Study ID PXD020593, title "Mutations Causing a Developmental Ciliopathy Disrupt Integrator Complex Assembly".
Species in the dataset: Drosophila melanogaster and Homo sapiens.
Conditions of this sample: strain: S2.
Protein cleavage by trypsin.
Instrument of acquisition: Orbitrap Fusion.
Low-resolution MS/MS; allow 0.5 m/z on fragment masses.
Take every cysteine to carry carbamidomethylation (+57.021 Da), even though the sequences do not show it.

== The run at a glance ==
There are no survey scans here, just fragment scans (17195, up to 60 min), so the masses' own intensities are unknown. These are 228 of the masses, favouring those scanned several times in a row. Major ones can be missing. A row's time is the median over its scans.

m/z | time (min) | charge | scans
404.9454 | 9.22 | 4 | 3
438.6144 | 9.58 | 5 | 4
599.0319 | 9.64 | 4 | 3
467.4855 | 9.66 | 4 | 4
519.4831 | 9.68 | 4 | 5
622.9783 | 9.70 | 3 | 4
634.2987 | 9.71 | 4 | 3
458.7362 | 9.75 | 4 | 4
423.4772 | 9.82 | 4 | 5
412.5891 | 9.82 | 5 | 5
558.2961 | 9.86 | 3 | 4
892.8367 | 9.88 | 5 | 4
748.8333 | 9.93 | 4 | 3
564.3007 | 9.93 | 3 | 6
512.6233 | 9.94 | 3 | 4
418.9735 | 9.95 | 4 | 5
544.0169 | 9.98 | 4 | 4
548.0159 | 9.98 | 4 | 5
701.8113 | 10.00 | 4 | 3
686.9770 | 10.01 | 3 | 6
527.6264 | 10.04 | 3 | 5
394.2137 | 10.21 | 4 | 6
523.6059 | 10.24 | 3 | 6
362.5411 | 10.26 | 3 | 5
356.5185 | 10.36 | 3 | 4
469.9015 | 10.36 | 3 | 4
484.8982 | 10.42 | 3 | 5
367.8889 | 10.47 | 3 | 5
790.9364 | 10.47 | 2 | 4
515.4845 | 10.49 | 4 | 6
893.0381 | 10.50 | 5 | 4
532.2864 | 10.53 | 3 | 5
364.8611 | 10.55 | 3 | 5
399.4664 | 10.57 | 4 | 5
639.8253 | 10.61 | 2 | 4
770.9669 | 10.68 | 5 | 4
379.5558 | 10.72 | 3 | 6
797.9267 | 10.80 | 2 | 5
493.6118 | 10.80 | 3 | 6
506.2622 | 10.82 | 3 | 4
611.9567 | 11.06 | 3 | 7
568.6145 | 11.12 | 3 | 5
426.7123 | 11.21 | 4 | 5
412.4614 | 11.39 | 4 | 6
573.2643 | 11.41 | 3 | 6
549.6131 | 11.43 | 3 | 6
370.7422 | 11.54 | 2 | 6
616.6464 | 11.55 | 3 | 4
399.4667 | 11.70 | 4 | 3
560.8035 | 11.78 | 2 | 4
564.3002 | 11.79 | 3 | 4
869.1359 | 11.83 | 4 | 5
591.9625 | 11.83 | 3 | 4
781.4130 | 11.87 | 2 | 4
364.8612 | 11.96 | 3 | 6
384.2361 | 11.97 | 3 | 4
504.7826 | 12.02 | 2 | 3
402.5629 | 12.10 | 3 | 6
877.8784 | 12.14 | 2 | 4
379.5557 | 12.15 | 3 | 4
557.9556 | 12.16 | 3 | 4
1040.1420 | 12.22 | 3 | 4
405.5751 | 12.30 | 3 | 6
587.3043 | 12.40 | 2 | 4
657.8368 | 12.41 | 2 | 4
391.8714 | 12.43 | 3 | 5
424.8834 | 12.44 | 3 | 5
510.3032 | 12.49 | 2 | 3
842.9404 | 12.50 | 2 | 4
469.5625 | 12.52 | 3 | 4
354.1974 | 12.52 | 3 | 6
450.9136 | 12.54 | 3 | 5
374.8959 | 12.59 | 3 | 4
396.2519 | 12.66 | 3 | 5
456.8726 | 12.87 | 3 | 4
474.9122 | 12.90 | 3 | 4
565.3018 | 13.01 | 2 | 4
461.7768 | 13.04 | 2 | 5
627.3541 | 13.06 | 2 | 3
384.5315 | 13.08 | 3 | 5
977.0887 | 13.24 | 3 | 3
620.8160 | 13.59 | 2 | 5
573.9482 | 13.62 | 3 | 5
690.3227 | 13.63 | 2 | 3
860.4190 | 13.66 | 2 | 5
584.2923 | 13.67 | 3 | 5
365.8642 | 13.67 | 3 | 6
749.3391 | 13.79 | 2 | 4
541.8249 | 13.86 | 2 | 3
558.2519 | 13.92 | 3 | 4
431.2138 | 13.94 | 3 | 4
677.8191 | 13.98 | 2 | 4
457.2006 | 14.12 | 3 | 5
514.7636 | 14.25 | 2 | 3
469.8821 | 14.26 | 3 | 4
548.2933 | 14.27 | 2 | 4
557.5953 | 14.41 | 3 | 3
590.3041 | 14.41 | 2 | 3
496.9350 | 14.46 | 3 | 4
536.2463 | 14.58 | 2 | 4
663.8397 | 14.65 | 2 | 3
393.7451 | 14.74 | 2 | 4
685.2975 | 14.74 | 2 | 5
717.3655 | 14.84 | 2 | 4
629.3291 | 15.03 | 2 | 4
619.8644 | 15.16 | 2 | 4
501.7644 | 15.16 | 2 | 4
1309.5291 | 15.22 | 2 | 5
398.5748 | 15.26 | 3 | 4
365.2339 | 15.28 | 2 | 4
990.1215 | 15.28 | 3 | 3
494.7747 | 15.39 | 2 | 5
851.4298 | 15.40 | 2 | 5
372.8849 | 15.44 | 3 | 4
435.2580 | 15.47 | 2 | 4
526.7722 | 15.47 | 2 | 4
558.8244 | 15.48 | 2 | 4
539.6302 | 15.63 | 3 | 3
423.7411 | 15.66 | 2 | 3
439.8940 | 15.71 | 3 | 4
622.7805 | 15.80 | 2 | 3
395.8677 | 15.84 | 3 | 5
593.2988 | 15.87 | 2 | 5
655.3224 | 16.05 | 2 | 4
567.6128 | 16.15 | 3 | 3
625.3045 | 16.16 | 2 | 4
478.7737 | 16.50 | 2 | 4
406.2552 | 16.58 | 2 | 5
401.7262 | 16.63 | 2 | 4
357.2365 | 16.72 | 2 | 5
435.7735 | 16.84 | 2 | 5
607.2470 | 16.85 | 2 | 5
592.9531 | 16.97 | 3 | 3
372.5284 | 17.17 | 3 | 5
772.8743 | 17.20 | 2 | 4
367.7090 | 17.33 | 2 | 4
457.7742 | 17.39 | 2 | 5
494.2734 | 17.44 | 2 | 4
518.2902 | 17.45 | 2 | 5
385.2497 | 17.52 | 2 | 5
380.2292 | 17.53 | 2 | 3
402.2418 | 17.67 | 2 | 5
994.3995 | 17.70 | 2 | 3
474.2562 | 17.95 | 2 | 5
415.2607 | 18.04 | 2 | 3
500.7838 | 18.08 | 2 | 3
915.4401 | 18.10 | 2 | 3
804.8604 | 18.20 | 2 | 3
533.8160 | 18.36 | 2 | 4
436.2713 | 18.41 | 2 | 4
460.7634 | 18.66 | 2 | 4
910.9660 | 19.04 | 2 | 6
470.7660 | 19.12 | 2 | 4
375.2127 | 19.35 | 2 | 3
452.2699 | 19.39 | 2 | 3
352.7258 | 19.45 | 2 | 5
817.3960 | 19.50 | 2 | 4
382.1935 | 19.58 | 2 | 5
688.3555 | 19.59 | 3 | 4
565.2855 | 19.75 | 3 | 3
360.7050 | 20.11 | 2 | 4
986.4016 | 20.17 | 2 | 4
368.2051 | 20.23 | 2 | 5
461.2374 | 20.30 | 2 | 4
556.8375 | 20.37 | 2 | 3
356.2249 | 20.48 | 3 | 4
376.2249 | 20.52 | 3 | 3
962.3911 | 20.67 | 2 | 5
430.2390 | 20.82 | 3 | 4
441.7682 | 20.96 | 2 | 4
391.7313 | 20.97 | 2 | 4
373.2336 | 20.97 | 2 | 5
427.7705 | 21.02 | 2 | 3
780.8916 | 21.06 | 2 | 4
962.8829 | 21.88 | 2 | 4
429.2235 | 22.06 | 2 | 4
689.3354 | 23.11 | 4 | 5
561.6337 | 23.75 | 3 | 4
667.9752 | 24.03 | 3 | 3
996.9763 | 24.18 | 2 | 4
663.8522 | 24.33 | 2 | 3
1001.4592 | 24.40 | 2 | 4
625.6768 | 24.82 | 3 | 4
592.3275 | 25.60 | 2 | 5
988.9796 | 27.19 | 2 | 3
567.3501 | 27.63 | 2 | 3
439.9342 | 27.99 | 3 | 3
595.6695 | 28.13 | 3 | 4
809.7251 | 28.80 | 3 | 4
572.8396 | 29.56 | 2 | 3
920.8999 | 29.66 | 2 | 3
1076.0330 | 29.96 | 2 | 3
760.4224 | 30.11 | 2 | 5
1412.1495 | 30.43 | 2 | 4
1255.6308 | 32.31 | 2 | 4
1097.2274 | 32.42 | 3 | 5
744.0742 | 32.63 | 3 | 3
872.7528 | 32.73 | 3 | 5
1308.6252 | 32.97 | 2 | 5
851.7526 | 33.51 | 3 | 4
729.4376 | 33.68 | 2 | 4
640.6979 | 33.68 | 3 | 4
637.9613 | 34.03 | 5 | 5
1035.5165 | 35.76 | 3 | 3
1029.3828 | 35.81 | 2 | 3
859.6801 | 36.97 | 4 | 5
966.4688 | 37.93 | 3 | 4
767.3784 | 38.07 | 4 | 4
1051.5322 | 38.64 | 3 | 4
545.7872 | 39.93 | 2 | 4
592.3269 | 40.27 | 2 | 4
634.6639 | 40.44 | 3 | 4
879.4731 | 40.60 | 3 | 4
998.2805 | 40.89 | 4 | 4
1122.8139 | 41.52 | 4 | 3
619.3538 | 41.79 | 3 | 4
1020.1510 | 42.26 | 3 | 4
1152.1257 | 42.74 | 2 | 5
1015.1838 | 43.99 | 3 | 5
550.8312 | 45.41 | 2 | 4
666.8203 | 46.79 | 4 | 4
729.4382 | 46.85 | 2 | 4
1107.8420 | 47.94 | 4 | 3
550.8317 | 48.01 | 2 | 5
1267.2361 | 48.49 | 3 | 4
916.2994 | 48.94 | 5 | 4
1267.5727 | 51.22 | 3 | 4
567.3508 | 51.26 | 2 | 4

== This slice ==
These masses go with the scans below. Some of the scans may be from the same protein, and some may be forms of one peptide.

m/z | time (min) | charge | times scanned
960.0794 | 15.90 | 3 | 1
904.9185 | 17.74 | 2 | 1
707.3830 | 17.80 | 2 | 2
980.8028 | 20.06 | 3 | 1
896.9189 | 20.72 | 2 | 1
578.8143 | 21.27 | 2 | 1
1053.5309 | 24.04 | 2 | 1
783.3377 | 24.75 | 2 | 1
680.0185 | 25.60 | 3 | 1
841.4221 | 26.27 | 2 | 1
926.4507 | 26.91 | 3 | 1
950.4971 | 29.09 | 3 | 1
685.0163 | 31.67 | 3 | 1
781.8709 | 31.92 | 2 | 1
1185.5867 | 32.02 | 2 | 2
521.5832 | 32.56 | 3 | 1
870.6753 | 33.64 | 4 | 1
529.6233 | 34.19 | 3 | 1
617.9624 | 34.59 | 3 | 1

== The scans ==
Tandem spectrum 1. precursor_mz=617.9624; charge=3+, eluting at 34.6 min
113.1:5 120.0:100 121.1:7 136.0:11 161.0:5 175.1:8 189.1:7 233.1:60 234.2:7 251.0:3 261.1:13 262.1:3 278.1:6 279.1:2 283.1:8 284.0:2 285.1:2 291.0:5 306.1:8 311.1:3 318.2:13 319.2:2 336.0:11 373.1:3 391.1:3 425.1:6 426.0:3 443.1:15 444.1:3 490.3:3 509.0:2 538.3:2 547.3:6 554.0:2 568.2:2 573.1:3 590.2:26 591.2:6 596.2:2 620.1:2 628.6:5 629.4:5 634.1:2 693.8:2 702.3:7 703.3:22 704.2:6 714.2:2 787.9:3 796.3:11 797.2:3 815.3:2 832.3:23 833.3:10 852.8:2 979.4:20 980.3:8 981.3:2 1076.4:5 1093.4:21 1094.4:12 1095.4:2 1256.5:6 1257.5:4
Fragment ions:
175.1,y1 +R
306.1,y2 +M
443.1,y3 +H
590.2,y4 +F
703.3,y5 +I
832.3,y6 +E
979.4,y7 +F
490.3,y7^2+
1093.4,y8 +N
547.3,y8^2+
1256.5,y9 +Y
702.3,y10^2+ +F
796.3,y12^2+ +GM
261.1,b2 +FL
318.2,b3 +G
596.2,b5 +MF
425.1,y3-H2O
815.3,y6-NH3
233.1,a2
120.0,F immonium
136.0,Y immonium
444.1,y3 iso1
591.2,y4 iso1
704.2,y5 iso1
833.3,y6 iso1
980.3,y7 iso1
1094.4,y8 iso1
1257.5,y9 iso1
Assignment: FLGMFYNFEIFHMR
Conf.: 0.99
Runners-up: none in contention

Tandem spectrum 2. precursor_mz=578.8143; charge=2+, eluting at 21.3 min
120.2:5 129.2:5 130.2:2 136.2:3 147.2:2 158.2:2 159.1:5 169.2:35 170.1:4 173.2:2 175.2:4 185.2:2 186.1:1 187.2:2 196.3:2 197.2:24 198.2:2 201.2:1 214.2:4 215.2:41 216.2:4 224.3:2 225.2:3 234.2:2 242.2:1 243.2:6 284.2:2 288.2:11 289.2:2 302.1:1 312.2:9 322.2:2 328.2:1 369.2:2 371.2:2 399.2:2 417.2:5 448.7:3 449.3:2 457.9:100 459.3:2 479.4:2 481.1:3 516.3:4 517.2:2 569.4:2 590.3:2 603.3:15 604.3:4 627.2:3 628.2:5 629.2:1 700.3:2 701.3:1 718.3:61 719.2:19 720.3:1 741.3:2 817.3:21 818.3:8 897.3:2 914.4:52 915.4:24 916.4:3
Fragment ions:
175.2,y1 +R
288.2,y2 +I
417.2,y3 +E
516.3,y4 +V
603.3,y5 +S
718.3,y6 +D
817.3,y7 +V
914.4,y8 +P
457.9,y8^2+
243.2,b2 +EI
158.2,y1-NH3
399.2,y3-H2O
225.2,b2-H2O
215.2,a2
312.2,a3
517.2,y4 iso1
604.3,y5 iso1
719.2,y6 iso1
818.3,y7 iso1
915.4,y8 iso1
Assignment: EIPVDSVEIR
Conf.: 0.99
Runners-up: none in contention

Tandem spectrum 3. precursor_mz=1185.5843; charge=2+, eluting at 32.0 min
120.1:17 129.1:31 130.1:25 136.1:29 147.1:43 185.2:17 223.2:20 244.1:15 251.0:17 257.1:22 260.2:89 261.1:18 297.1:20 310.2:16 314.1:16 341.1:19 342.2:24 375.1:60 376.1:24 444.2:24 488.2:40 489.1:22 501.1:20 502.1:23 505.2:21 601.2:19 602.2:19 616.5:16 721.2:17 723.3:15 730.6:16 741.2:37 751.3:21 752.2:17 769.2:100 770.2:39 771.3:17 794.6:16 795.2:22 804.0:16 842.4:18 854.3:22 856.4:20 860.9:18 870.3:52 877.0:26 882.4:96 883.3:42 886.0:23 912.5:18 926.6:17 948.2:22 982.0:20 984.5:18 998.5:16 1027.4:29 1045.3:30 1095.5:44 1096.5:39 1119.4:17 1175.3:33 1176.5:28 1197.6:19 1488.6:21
Fragment ions:
147.1,y1 +K
260.2,y2 +L
375.1,y3 +D
488.2,y4 +L
601.2,y5 +L
998.5,y8 +SFY
1095.5,y9 +P
1488.6,y12 +YET
870.3,y14^2+ +HI
926.6,y15^2+ +I
769.2,b7
882.4,b8 +I
1045.3,b9 +Y
804.0,b14^2+
129.1,y1-H2O
501.1,b5-H2O
502.1,b5-NH3
751.3,b7-H2O
1027.4,b9-H2O
741.2,a7
854.3,a8
120.1,F immonium
136.1,Y immonium
770.2,b7 iso1
883.3,b8 iso1
1096.5,y9 iso1
Assignment: MGENSIHIYETPSFYLLDLK
Conf.: 0.99
Runners-up: none in contention

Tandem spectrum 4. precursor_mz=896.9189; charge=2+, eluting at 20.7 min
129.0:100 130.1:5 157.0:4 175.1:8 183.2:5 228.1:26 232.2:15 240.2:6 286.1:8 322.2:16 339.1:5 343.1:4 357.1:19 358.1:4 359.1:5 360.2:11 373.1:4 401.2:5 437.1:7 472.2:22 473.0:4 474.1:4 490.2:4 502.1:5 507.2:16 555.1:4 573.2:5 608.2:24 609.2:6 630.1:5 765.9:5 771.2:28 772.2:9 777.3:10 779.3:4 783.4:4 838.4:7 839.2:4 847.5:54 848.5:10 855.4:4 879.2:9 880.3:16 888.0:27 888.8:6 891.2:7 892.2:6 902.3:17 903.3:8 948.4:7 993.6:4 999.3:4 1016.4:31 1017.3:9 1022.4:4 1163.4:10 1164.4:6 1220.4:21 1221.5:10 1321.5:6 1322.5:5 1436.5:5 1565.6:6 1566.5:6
Fragment ions:
175.1,y1 +R
232.2,y2 +G
360.2,y3 +Q
507.2,y4 +F
608.2,y5 +T
771.2,y6 +Y
902.3,y7 +M
1016.4,y8 +N
1163.4,y9 +F
1220.4,y10 +G
1321.5,y11 +T
1436.5,y12 +D
1565.6,y13 +E
783.4,y13^2+
847.5,y14^2+ +K
228.1,b2 +VK
357.1,b3 +E
472.2,b4 +D
573.2,b5 +T
630.1,b6 +G
777.3,b7 +F
1022.4,b9 +NM
157.0,y1-H2O
343.1,y3-NH3
490.2,y4-NH3
999.3,y8-NH3
339.1,b3-H2O
555.1,b5-H2O
888.0,parent-H2O^2+
358.1,b3 iso1
473.0,b4 iso1
609.2,y5 iso1
772.2,y6 iso1
903.3,y7 iso1
1017.3,y8 iso1
1164.4,y9 iso1
1221.5,y10 iso1
1322.5,y11 iso1
1566.5,y13 iso1
Assignment: VKEDTGFNMYTFQGR
Conf.: 0.99
Runners-up: none in contention

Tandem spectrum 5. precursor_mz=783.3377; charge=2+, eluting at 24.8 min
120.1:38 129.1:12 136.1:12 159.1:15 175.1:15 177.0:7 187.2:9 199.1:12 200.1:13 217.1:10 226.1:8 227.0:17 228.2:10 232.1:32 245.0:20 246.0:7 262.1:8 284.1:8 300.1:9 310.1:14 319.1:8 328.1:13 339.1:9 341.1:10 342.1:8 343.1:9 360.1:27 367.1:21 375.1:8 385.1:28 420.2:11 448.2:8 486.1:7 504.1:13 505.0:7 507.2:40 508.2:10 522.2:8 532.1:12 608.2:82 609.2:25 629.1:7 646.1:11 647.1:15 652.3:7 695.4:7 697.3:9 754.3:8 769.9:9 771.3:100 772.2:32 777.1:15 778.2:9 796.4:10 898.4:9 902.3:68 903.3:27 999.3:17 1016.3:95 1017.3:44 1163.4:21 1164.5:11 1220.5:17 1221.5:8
Relative to scan 4, this peptide measures about 227.16 Da lighter. Recurring here: that scan's y3, y4, y5, y6, y7, y8, y9 and y10. Shifted by that mass: that scan's b4 to 245.0 (b2 here).
Fragment ions:
175.1,y1 +R
232.1,y2 +G
360.1,y3 +Q
507.2,y4 +F
608.2,y5 +T
771.3,y6 +Y
902.3,y7 +M
1016.3,y8 +N
1163.4,y9 +F
1220.5,y10 +G
245.0,b2 +ED
343.1,y3-NH3
754.3,y6-NH3
652.3,y11-H2O^2+
227.0,b2-H2O
385.1,b4-H2O
532.1,b5-H2O
646.1,b6-H2O
647.1,b6-NH3
777.1,b7-H2O
217.1,a2
375.1,a4
522.2,a5
120.1,F immonium
136.1,Y immonium
508.2,y4 iso1
609.2,y5 iso1
772.2,y6 iso1
903.3,y7 iso1
1017.3,y8 iso1
1164.5,y9 iso1
1221.5,y10 iso1
Assignment: EDTGFNMYTFQGR
Conf.: 0.99
Runners-up: none in contention

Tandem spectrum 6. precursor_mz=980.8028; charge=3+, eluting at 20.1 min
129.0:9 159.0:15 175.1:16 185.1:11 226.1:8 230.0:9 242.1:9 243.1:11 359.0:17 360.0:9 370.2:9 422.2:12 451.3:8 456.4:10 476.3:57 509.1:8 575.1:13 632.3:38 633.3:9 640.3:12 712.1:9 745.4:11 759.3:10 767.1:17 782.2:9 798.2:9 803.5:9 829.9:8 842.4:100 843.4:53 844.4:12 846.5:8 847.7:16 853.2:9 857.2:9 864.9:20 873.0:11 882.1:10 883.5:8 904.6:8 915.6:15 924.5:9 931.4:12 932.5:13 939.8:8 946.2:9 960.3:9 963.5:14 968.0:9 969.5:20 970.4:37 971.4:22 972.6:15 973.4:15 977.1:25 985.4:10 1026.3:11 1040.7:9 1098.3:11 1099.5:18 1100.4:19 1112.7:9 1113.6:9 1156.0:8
Fragment ions:
175.1,y1 +R
476.3,y4 +STI
575.1,y5 +V
632.3,y6 +G
745.4,y7 +L
842.4,y8 +P
970.4,y9 +Q
1099.5,y10 +E
159.0,b2 +SA
230.0,b3 +A
969.5,b11
864.9,b19^2+
1098.3,b23^2+
633.3,y6 iso1
971.4,y9 iso1
Assignment: SAAGTSAAHQSGSAADNEDLEQPLGVSTIR
Conf.: 0.99
Runners-up: none in contention

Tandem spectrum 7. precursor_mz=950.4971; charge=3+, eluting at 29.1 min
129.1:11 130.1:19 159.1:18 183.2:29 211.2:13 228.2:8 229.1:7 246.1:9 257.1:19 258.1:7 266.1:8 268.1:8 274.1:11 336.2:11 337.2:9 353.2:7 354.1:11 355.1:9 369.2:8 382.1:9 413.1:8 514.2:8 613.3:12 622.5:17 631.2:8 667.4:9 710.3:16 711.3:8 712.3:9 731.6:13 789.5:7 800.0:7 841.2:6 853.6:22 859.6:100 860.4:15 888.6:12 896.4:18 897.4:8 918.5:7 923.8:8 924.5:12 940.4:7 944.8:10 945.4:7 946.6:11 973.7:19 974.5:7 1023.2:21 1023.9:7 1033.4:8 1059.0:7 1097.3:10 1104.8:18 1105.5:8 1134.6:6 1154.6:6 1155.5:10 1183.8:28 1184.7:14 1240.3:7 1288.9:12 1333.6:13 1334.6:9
Fragment ions:
710.3,y7
896.4,y8 +W
1333.6,y13
667.4,y13^2+
731.6,y14^2+ +K
800.0,y15^2+ +H
924.5,y17^2+ +TF
973.7,y18^2+ +V
1023.2,y19^2+ +V
1104.8,y20^2+ +Y
1155.5,y21^2+ +T
1183.8,y22^2+ +G
789.5,y22^3+
1240.3,y23^2+ +L
1288.9,y24^2+ +P
859.6,y24^3+
888.6,y25^3+ +S
274.1,b2 +WS
129.1,y1-H2O
130.1,y1-NH3
353.2,b3-H2O
246.1,a2
257.1,y2-H2O or b2-NH3
944.8,parent-H2O^3+
159.1,W immonium
711.3,y7 iso1
897.4,y8 iso1
1334.6,y13 iso1
Assignment: WSPLGTYVVTFHKPGVAIWGGSSFQK
Conf.: 0.99
Runners-up: none in contention

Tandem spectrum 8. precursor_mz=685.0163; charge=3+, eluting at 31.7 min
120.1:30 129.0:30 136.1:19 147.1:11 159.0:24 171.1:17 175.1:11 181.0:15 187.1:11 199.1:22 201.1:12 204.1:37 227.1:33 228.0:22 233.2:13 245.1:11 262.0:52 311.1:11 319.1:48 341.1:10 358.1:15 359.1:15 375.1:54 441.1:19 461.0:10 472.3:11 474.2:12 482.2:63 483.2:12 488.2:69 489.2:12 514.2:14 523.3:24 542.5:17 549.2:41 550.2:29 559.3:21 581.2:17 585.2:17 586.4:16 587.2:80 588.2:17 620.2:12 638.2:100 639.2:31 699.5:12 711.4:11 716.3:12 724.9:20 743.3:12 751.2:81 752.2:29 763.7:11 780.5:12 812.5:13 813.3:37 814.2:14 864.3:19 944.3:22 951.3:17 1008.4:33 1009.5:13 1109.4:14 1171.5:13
Fragment ions:
147.1,y1 +K
204.1,y2 +G
319.1,y3 +N[Deamidated]
482.2,y4 +Y
581.2,y5 +V
638.2,y6 +G
751.2,y7 +I
864.3,y8 +I
951.3,y9 +S
1008.4,y10 +G
1109.4,y11 +T
262.0,b2 +NM[Oxidation]
375.1,b3 +I
488.2,b4 +I
587.2,b5 +V
813.3,b7 +PE
523.3,b9^2+ +MT
129.0,y1-H2O
724.9,y14-H2O^2+
358.1,b3-NH3
514.2,b9-H2O^2+
1171.5,b11-H2O
586.4,b11-H2O^2+
699.5,b13-H2O^2+
559.3,a5
136.1,Y immonium
483.2,y4 iso1
489.2,b4 iso1
588.2,b5 iso1
639.2,y6 iso1
752.2,y7 iso1
814.2,b7 iso1
1009.5,y10 iso1
Assignment: NM[Oxidation]IIVPEMTGSIIGVYN[Deamidated]GK
Conf.: 0.99
Runners-up: none in contention

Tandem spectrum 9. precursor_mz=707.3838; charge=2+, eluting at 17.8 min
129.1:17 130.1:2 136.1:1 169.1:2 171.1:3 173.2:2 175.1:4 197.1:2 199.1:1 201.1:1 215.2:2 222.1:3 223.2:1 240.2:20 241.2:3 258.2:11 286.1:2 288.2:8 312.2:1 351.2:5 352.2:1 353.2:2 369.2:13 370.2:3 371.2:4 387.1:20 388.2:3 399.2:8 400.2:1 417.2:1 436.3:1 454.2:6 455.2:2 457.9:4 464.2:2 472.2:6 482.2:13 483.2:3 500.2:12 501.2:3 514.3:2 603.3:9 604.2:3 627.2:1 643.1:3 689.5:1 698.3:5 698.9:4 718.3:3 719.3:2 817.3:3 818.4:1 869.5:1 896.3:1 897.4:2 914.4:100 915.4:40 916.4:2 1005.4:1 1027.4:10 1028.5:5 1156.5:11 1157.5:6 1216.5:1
Compared with scan 2, this peptide measures about 257.14 Da heavier. Recurring here: scan 2's y1, y2, y5, y6, y7, y8 and y8^2+. Moved by the same mass: that scan's b2 to 500.2 (b4 here).
Fragment ions:
175.1,y1 +R
288.2,y2 +I
603.3,y5 +SVE
718.3,y6 +D
817.3,y7 +V
914.4,y8 +P
457.9,y8^2+
1027.4,y9 +I
1156.5,y10 +E
643.1,y11^2+ +K
258.2,b2 +EK
387.1,b3 +E
500.2,b4 +I
399.2,y3-H2O
240.2,b2-H2O
369.2,b3-H2O
482.2,b4-H2O
472.2,a4
698.3,parent-H2O^2+
388.2,b3 iso1
501.2,b4 iso1
604.2,y5 iso1
719.3,y6 iso1
818.4,y7 iso1
915.4,y8 iso1
1028.5,y9 iso1
1157.5,y10 iso1
Assignment: EKEIPVDSVEIR
Conf.: 0.99
Runners-up: none in contention

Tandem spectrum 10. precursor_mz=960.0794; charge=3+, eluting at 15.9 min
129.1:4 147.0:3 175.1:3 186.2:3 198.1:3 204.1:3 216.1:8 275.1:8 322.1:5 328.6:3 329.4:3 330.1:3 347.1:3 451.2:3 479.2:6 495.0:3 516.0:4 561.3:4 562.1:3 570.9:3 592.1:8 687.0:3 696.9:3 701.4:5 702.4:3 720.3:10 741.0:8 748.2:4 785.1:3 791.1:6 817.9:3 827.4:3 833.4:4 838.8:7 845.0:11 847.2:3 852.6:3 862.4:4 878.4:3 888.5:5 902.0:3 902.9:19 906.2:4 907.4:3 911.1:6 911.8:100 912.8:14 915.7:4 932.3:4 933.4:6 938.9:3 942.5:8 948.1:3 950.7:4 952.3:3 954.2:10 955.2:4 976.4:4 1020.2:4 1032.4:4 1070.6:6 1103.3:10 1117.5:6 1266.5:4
Fragment ions:
175.1,y1 +R
696.9,y13^2+
1266.5,y23^2+
845.0,y23^3+
216.1,b2 +QS
347.1,b3 +M
862.4,b7
933.4,b8 +A
198.1,b2-H2O
330.1,b3-NH3
911.8,y25-H2O^3+ or y25-NH3^3+
954.2,parent-H2O^3+
Assignment: QSMPCEEANHTNSPSSTNTEDSVLSR
Conf.: 0.90
Runners-up: none in contention

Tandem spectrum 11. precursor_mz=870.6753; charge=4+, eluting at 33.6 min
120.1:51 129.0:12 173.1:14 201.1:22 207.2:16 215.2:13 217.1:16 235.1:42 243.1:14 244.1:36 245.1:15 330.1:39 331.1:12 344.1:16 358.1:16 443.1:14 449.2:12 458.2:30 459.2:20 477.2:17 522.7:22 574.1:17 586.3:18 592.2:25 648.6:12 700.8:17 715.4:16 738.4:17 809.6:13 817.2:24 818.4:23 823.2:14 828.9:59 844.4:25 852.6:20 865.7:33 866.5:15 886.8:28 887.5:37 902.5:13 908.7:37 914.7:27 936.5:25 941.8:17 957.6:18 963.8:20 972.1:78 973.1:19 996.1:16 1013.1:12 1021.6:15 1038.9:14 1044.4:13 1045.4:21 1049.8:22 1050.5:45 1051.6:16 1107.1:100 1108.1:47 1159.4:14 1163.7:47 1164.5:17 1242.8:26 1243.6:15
Fragment ions:
458.2,y3 +PWR
586.3,y4 +K
715.4,y5 +E
358.1,y5^2+
844.4,y6 +E
1044.4,y8 +SL
522.7,y8^2+
1159.4,y9 +D
936.5,y15^2+
972.1,y16^2+ +A
1021.6,y17^2+ +V
1107.1,y19^2+ +NG
1163.7,y20^2+ +I
1242.8,y22^2+ +GT
828.9,y22^3+
852.6,y23^3+ +A
235.1,b2 +FS
477.2,b4 +IE
592.2,b5 +D
344.1,y2-NH3
217.1,b2-H2O
330.1,b3-H2O
207.2,a2
449.2,a4
914.7,y25^3+ or b18-NH3^2+
957.6,y7 or y26-H2O^3+
120.1,F immonium
Assignment: FSIEDFEGAGTINGVAVHEFSIDSLEEKPWR
Conf.: 0.99
Runners-up: none in contention

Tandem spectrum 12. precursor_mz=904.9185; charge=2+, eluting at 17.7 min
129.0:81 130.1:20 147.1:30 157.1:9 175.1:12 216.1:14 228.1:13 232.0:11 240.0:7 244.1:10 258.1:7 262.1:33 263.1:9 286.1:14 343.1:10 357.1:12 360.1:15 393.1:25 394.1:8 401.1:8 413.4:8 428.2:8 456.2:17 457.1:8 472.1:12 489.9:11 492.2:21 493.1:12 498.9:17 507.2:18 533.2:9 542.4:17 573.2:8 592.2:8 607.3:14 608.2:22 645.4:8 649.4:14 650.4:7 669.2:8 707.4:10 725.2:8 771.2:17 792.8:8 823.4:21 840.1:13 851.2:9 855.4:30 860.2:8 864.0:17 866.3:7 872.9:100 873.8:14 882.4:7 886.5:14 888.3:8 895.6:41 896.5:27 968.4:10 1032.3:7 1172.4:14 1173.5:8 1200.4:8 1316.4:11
Relative to scan 4, this peptide measures about 16.00 Da heavier. The peaks in common include that scan's b4, b5, y1, y2, y3, y4, y5 and y6. Moved by the same mass, divided by the ion's charge: that scan's y8 to 1032.3, y14^2+ to 855.4.
Fragment ions:
175.1,y1 +R
232.0,y2 +G
360.1,y3 +Q
507.2,y4 +F
608.2,y5 +T
771.2,y6 +Y
1032.3,y8 +NM[Oxidation]
669.2,y11^2+ +TGF
855.4,y14^2+ +KED
228.1,b2 +VK
357.1,b3 +E
472.1,b4 +D
573.2,b5 +T
157.1,y1-H2O
343.1,y3-NH3
895.6,parent-H2O^2+
Assignment: VKEDTGFNM[Oxidation]YTFQGR
Conf.: 0.99
Runners-up: none in contention

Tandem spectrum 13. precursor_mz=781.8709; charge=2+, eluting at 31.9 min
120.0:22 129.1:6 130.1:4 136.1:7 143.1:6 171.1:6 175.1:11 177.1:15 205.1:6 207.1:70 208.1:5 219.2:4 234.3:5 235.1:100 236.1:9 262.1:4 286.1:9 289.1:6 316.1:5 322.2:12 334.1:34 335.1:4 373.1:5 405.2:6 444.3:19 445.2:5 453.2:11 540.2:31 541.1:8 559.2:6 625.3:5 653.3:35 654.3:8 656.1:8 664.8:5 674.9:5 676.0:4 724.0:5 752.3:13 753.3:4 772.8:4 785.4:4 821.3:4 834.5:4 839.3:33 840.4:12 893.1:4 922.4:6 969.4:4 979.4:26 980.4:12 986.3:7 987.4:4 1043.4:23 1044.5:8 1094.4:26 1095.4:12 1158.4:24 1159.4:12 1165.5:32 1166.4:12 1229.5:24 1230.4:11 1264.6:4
Fragment ions:
175.1,y1 +R
322.2,y2 +F
453.2,y3 +M
540.2,y4 +S
653.3,y5 +L
752.3,y6 +V
839.3,y7 +S
986.3,y8 +M[Oxidation]
1043.4,y9 +G
1158.4,y10 +D
1229.5,y11 +A
664.8,y12^2+ +V
235.1,b2 +SF
334.1,b3 +V
405.2,b4 +A
821.3,y7-H2O
969.4,y8-NH3
316.1,b3-H2O
559.2,b6-H2O
207.1,a2
772.8,parent-H2O^2+
120.0,F immonium
541.1,y4 iso1
654.3,y5 iso1
753.3,y6 iso1
840.4,y7 iso1
987.4,y8 iso1
1044.5,y9 iso1
1159.4,y10 iso1
1230.4,y11 iso1
Assignment: SFVADGM[Oxidation]SVLSMFR
Conf.: 0.99
Runners-up: none in contention

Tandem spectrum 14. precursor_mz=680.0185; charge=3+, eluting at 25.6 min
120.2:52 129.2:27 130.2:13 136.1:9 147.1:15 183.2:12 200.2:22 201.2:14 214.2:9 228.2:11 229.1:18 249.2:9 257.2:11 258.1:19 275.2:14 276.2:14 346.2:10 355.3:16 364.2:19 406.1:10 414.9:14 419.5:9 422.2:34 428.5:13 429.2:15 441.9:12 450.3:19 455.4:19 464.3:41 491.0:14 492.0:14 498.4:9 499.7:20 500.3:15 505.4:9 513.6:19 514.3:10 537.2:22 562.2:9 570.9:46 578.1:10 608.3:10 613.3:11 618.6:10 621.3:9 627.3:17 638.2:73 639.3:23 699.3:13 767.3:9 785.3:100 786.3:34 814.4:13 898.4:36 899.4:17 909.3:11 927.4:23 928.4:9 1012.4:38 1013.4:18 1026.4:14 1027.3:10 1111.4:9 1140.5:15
Fragment ions:
147.1,y1 +K
275.2,y2 +Q
422.2,y3 +F
537.2,y4 +D
638.2,y5 +T
785.3,y6 +F
898.4,y7 +L
1012.4,y8 +N
1111.4,y9 +V
229.1,b2 +LD
608.3,b5 +KNH
355.3,b6^2+ +T
927.4,b8 +FA
464.3,b8^2+
1026.4,b9 +V
513.6,b9^2+
1140.5,b10 +N
570.9,b10^2+
627.3,b11^2+ +L
258.1,y2-NH3
767.3,y6-H2O
120.2,F immonium
639.3,y5 iso1
786.3,y6 iso1
899.4,y7 iso1
928.4,b8 iso1
1013.4,y8 iso1
1027.3,b9 iso1
Assignment: LDKNHTFAVNLFTDFQK
Conf.: 0.99
Runners-up: none in contention

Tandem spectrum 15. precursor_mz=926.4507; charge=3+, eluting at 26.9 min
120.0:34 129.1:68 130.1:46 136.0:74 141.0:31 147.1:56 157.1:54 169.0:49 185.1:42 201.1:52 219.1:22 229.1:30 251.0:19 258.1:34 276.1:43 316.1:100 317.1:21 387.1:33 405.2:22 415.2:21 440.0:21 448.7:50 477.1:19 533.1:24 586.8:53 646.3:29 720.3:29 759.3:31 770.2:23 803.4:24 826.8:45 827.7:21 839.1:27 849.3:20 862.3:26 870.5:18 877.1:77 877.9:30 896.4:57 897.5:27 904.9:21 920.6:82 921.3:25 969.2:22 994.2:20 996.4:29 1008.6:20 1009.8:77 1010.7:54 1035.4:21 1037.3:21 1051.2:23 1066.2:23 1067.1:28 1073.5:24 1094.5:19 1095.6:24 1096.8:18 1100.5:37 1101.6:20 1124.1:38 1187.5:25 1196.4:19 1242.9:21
Fragment ions:
147.1,y1 +K
276.1,y2 +E
405.2,y3 +E
533.1,y4 +K
646.3,y5 +L
759.3,y6 +L
896.4,y7 +H
448.7,y7^2+
586.8,y9^2+ +YL
826.8,y19^3+
185.1,b2 +AL
387.1,b4 +DS
803.4,b13^2+
1009.8,b16^2+ +YLH
1066.2,b17^2+ +L
129.1,y1-H2O
157.1,a2
1196.4,b10-H2O or y18^2+
920.6,parent-H2O^3+
120.0,F immonium
136.0,Y immonium
897.5,y7 iso1
Assignment: ALDSSYREEYFEDYLHLLKEEK
Conf.: 0.99
Runners-up: none in contention

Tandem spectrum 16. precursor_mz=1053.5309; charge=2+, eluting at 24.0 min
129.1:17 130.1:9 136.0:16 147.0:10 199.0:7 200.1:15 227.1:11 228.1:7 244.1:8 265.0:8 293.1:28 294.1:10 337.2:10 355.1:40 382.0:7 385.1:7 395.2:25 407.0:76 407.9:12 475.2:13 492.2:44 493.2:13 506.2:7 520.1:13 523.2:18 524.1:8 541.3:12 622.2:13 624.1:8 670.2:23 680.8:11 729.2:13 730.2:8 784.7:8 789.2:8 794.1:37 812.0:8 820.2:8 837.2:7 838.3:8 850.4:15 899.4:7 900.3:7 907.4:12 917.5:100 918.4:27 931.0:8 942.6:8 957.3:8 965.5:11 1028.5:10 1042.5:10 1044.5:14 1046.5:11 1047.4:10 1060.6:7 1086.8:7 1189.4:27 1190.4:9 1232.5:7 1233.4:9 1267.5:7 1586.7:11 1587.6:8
Fragment ions:
147.0,y1 +K
395.2,y3 +TF
523.2,y4 +Q
622.2,y5 +V
820.2,y7 +PT
917.5,y8 +P
1046.5,y9 +E
1232.5,y10 +W
680.8,y11^2+ +K
1586.7,y13 +PE
794.1,y13^2+
850.4,y14^2+ +I
907.4,y15^2+ +N
293.1,b2 +YE
407.0,b3 +N
520.1,b4 +I
1189.4,b9
506.2,y4-NH3
899.4,y8-H2O
784.7,y13-H2O^2+
729.2,b6-NH3
1042.5,b8-H2O
265.0,a2
492.2,a4
1044.5,parent-H2O^2+
407.9,b3 iso1
524.1,y4 iso1
730.2,b6-NH3 iso1
918.4,y8 iso1
1190.4,b9 iso1
1587.6,y13 iso1
Assignment: YENIPEKWEPPTVQTFK
Conf.: 0.99
Runners-up: none in contention

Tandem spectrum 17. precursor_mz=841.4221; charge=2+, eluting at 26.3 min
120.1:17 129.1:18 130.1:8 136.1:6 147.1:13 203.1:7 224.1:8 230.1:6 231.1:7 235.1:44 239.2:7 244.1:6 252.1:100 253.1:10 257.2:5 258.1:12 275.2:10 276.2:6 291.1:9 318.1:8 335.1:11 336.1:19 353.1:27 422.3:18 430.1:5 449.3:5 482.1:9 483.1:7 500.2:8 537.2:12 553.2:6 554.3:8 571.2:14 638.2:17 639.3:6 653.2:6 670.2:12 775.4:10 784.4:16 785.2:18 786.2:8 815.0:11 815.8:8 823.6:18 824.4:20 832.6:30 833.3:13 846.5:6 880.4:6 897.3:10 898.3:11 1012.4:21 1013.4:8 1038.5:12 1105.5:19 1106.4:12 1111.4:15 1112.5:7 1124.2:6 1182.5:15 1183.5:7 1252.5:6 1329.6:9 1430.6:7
Against scan 14, the neutral mass is about 356.20 Da lighter. The peaks in common include scan 14's y2, y3, y4, y5, y6, y7, y8 and y9. Moved by the same mass: that scan's b5 to 252.1 (b2 here), b8 to 571.2 (b5 here), b9 to 670.2 (b6 here), b10 to 784.4 (b7 here).
Fragment ions:
147.1,y1 +K
275.2,y2 +Q
422.3,y3 +F
537.2,y4 +D
638.2,y5 +T
785.2,y6 +F
898.3,y7 +L
1012.4,y8 +N
1111.4,y9 +V
1182.5,y10 +A
1329.6,y11 +F
1430.6,y12 +T
252.1,b2 +NH
353.1,b3 +T
500.2,b4 +F
571.2,b5 +A
670.2,b6 +V
784.4,b7 +N
897.3,b8 +L
129.1,y1-H2O
257.2,y2-H2O
258.1,y2-NH3
775.4,y13-H2O^2+
235.1,b2-NH3
335.1,b3-H2O
336.1,b3-NH3
482.1,b4-H2O
553.2,b5-H2O
554.3,b5-NH3
653.2,b6-NH3
224.1,a2
832.6,parent-H2O^2+
120.1,F immonium
639.3,y5 iso1
786.2,y6 iso1
1013.4,y8 iso1
1112.5,y9 iso1
1183.5,y10 iso1
Assignment: NHTFAVNLFTDFQK
Conf.: 0.99
Runners-up: none in contention

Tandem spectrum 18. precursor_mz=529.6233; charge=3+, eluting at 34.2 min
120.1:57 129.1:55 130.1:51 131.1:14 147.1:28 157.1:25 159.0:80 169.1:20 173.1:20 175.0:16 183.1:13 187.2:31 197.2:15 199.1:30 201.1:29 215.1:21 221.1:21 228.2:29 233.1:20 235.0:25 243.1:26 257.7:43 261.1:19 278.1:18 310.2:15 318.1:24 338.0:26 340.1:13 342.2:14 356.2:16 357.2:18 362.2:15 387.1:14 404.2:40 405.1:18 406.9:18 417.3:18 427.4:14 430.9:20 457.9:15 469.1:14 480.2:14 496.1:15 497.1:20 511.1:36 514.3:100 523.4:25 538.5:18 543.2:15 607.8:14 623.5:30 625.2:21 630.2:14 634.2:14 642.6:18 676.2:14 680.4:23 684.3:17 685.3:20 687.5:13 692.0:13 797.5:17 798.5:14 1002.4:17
Fragment ions:
147.1,y1 +K
261.1,y2 +N
318.1,y3 +G
417.3,y4 +V
514.3,y5 +P
257.7,y5^2+
243.1,b2 +EL
356.2,b3 +I
469.1,b4 +L
687.5,b6 +AF
129.1,y1-H2O
215.1,a2
120.1,F immonium
159.0,W immonium
Assignment: ELILAFAWEPVGNK
Conf.: 0.99
Runners-up: none in contention

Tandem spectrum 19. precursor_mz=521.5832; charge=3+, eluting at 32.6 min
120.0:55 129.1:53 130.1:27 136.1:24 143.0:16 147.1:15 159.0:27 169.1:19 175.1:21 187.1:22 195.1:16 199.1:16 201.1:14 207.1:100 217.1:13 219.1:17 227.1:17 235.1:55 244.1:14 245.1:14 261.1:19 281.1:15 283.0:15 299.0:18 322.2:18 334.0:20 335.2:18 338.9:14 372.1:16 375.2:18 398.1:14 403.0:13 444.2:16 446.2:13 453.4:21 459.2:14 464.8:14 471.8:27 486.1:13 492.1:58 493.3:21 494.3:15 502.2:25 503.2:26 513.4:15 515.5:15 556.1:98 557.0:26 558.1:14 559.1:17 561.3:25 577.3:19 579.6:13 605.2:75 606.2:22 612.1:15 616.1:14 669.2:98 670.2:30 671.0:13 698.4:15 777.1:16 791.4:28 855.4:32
Fragment ions:
175.1,y1 +R
322.2,y2 +F
556.1,y4 +SM[Oxidation]
669.2,y5 +L
855.4,y7 +SV
579.6,y10^2+ +DGM
577.3,b6
398.1,b8^2+ +MS
207.1,a2
492.1,a5
235.1,b2 or y3^2+
515.5,parent-H2O^3+
120.0,F immonium
557.0,y4 iso1
670.2,y5 iso1
Assignment: SFVADGMSVLSM[Oxidation]FR
Conf.: 0.99
Runners-up: none in contention

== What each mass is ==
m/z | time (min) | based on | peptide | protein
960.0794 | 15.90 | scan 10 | QSMPCEEANHTNSPSSTNTEDSVLSR | Rad23
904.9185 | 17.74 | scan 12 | VKEDTGFNM[Oxidation]YTFQGR | eIF3b
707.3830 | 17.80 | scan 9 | EKEIPVDSVEIR | eIF3b
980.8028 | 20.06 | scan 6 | SAAGTSAAHQSGSAADNEDLEQPLGVSTIR | Rad23
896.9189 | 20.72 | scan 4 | VKEDTGFNMYTFQGR | eIF3b
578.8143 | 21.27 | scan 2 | EIPVDSVEIR | eIF3b
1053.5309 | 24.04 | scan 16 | YENIPEKWEPPTVQTFK | eIF3b
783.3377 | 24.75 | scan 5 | EDTGFNMYTFQGR | eIF3b
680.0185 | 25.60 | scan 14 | LDKNHTFAVNLFTDFQK | eIF3b
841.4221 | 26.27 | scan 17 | NHTFAVNLFTDFQK | eIF3b
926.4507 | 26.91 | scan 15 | ALDSSYREEYFEDYLHLLKEEK | Fip1
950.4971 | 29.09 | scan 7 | WSPLGTYVVTFHKPGVAIWGGSSFQK | eIF3b
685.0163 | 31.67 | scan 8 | NM[Oxidation]IIVPEMTGSIIGVYN[Deamidated]GK | RpS15
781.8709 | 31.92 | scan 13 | SFVADGM[Oxidation]SVLSMFR | eIF3b
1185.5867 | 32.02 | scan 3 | MGENSIHIYETPSFYLLDLK | eIF3b
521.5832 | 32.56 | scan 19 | SFVADGMSVLSM[Oxidation]FR | eIF3b
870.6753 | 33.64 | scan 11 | FSIEDFEGAGTINGVAVHEFSIDSLEEKPWR | Fip1
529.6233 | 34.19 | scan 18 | ELILAFAWEPVGNK | eIF3b
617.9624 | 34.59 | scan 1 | FLGMFYNFEIFHMR | eIF3b

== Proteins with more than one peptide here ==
- Scans 1, 2, 3, 4, 5, 7, 9, 12, 13, 14, 16, 17, 18 and 19: 12 peptides of Eukaryotic translation initiation factor 3 subunit B (eIF3b, Q0E940). These scans cover residues 128-161, 218-243, 289-302, 313-332, 419-458 and 556-570 of its 690 residues.
- Scans 6 and 10: 2 peptides of UV excision repair protein RAD23 (Rad23, Q9XZE0). These scans cover residues 101-126 and 338-367 of its 414 residues.
- Scans 11 and 15: 2 peptides of Factor interacting with poly(A) polymerase 1 (Fip1, Q9VN31). These scans cover residues 201-231 and 566-587 of its 701 residues.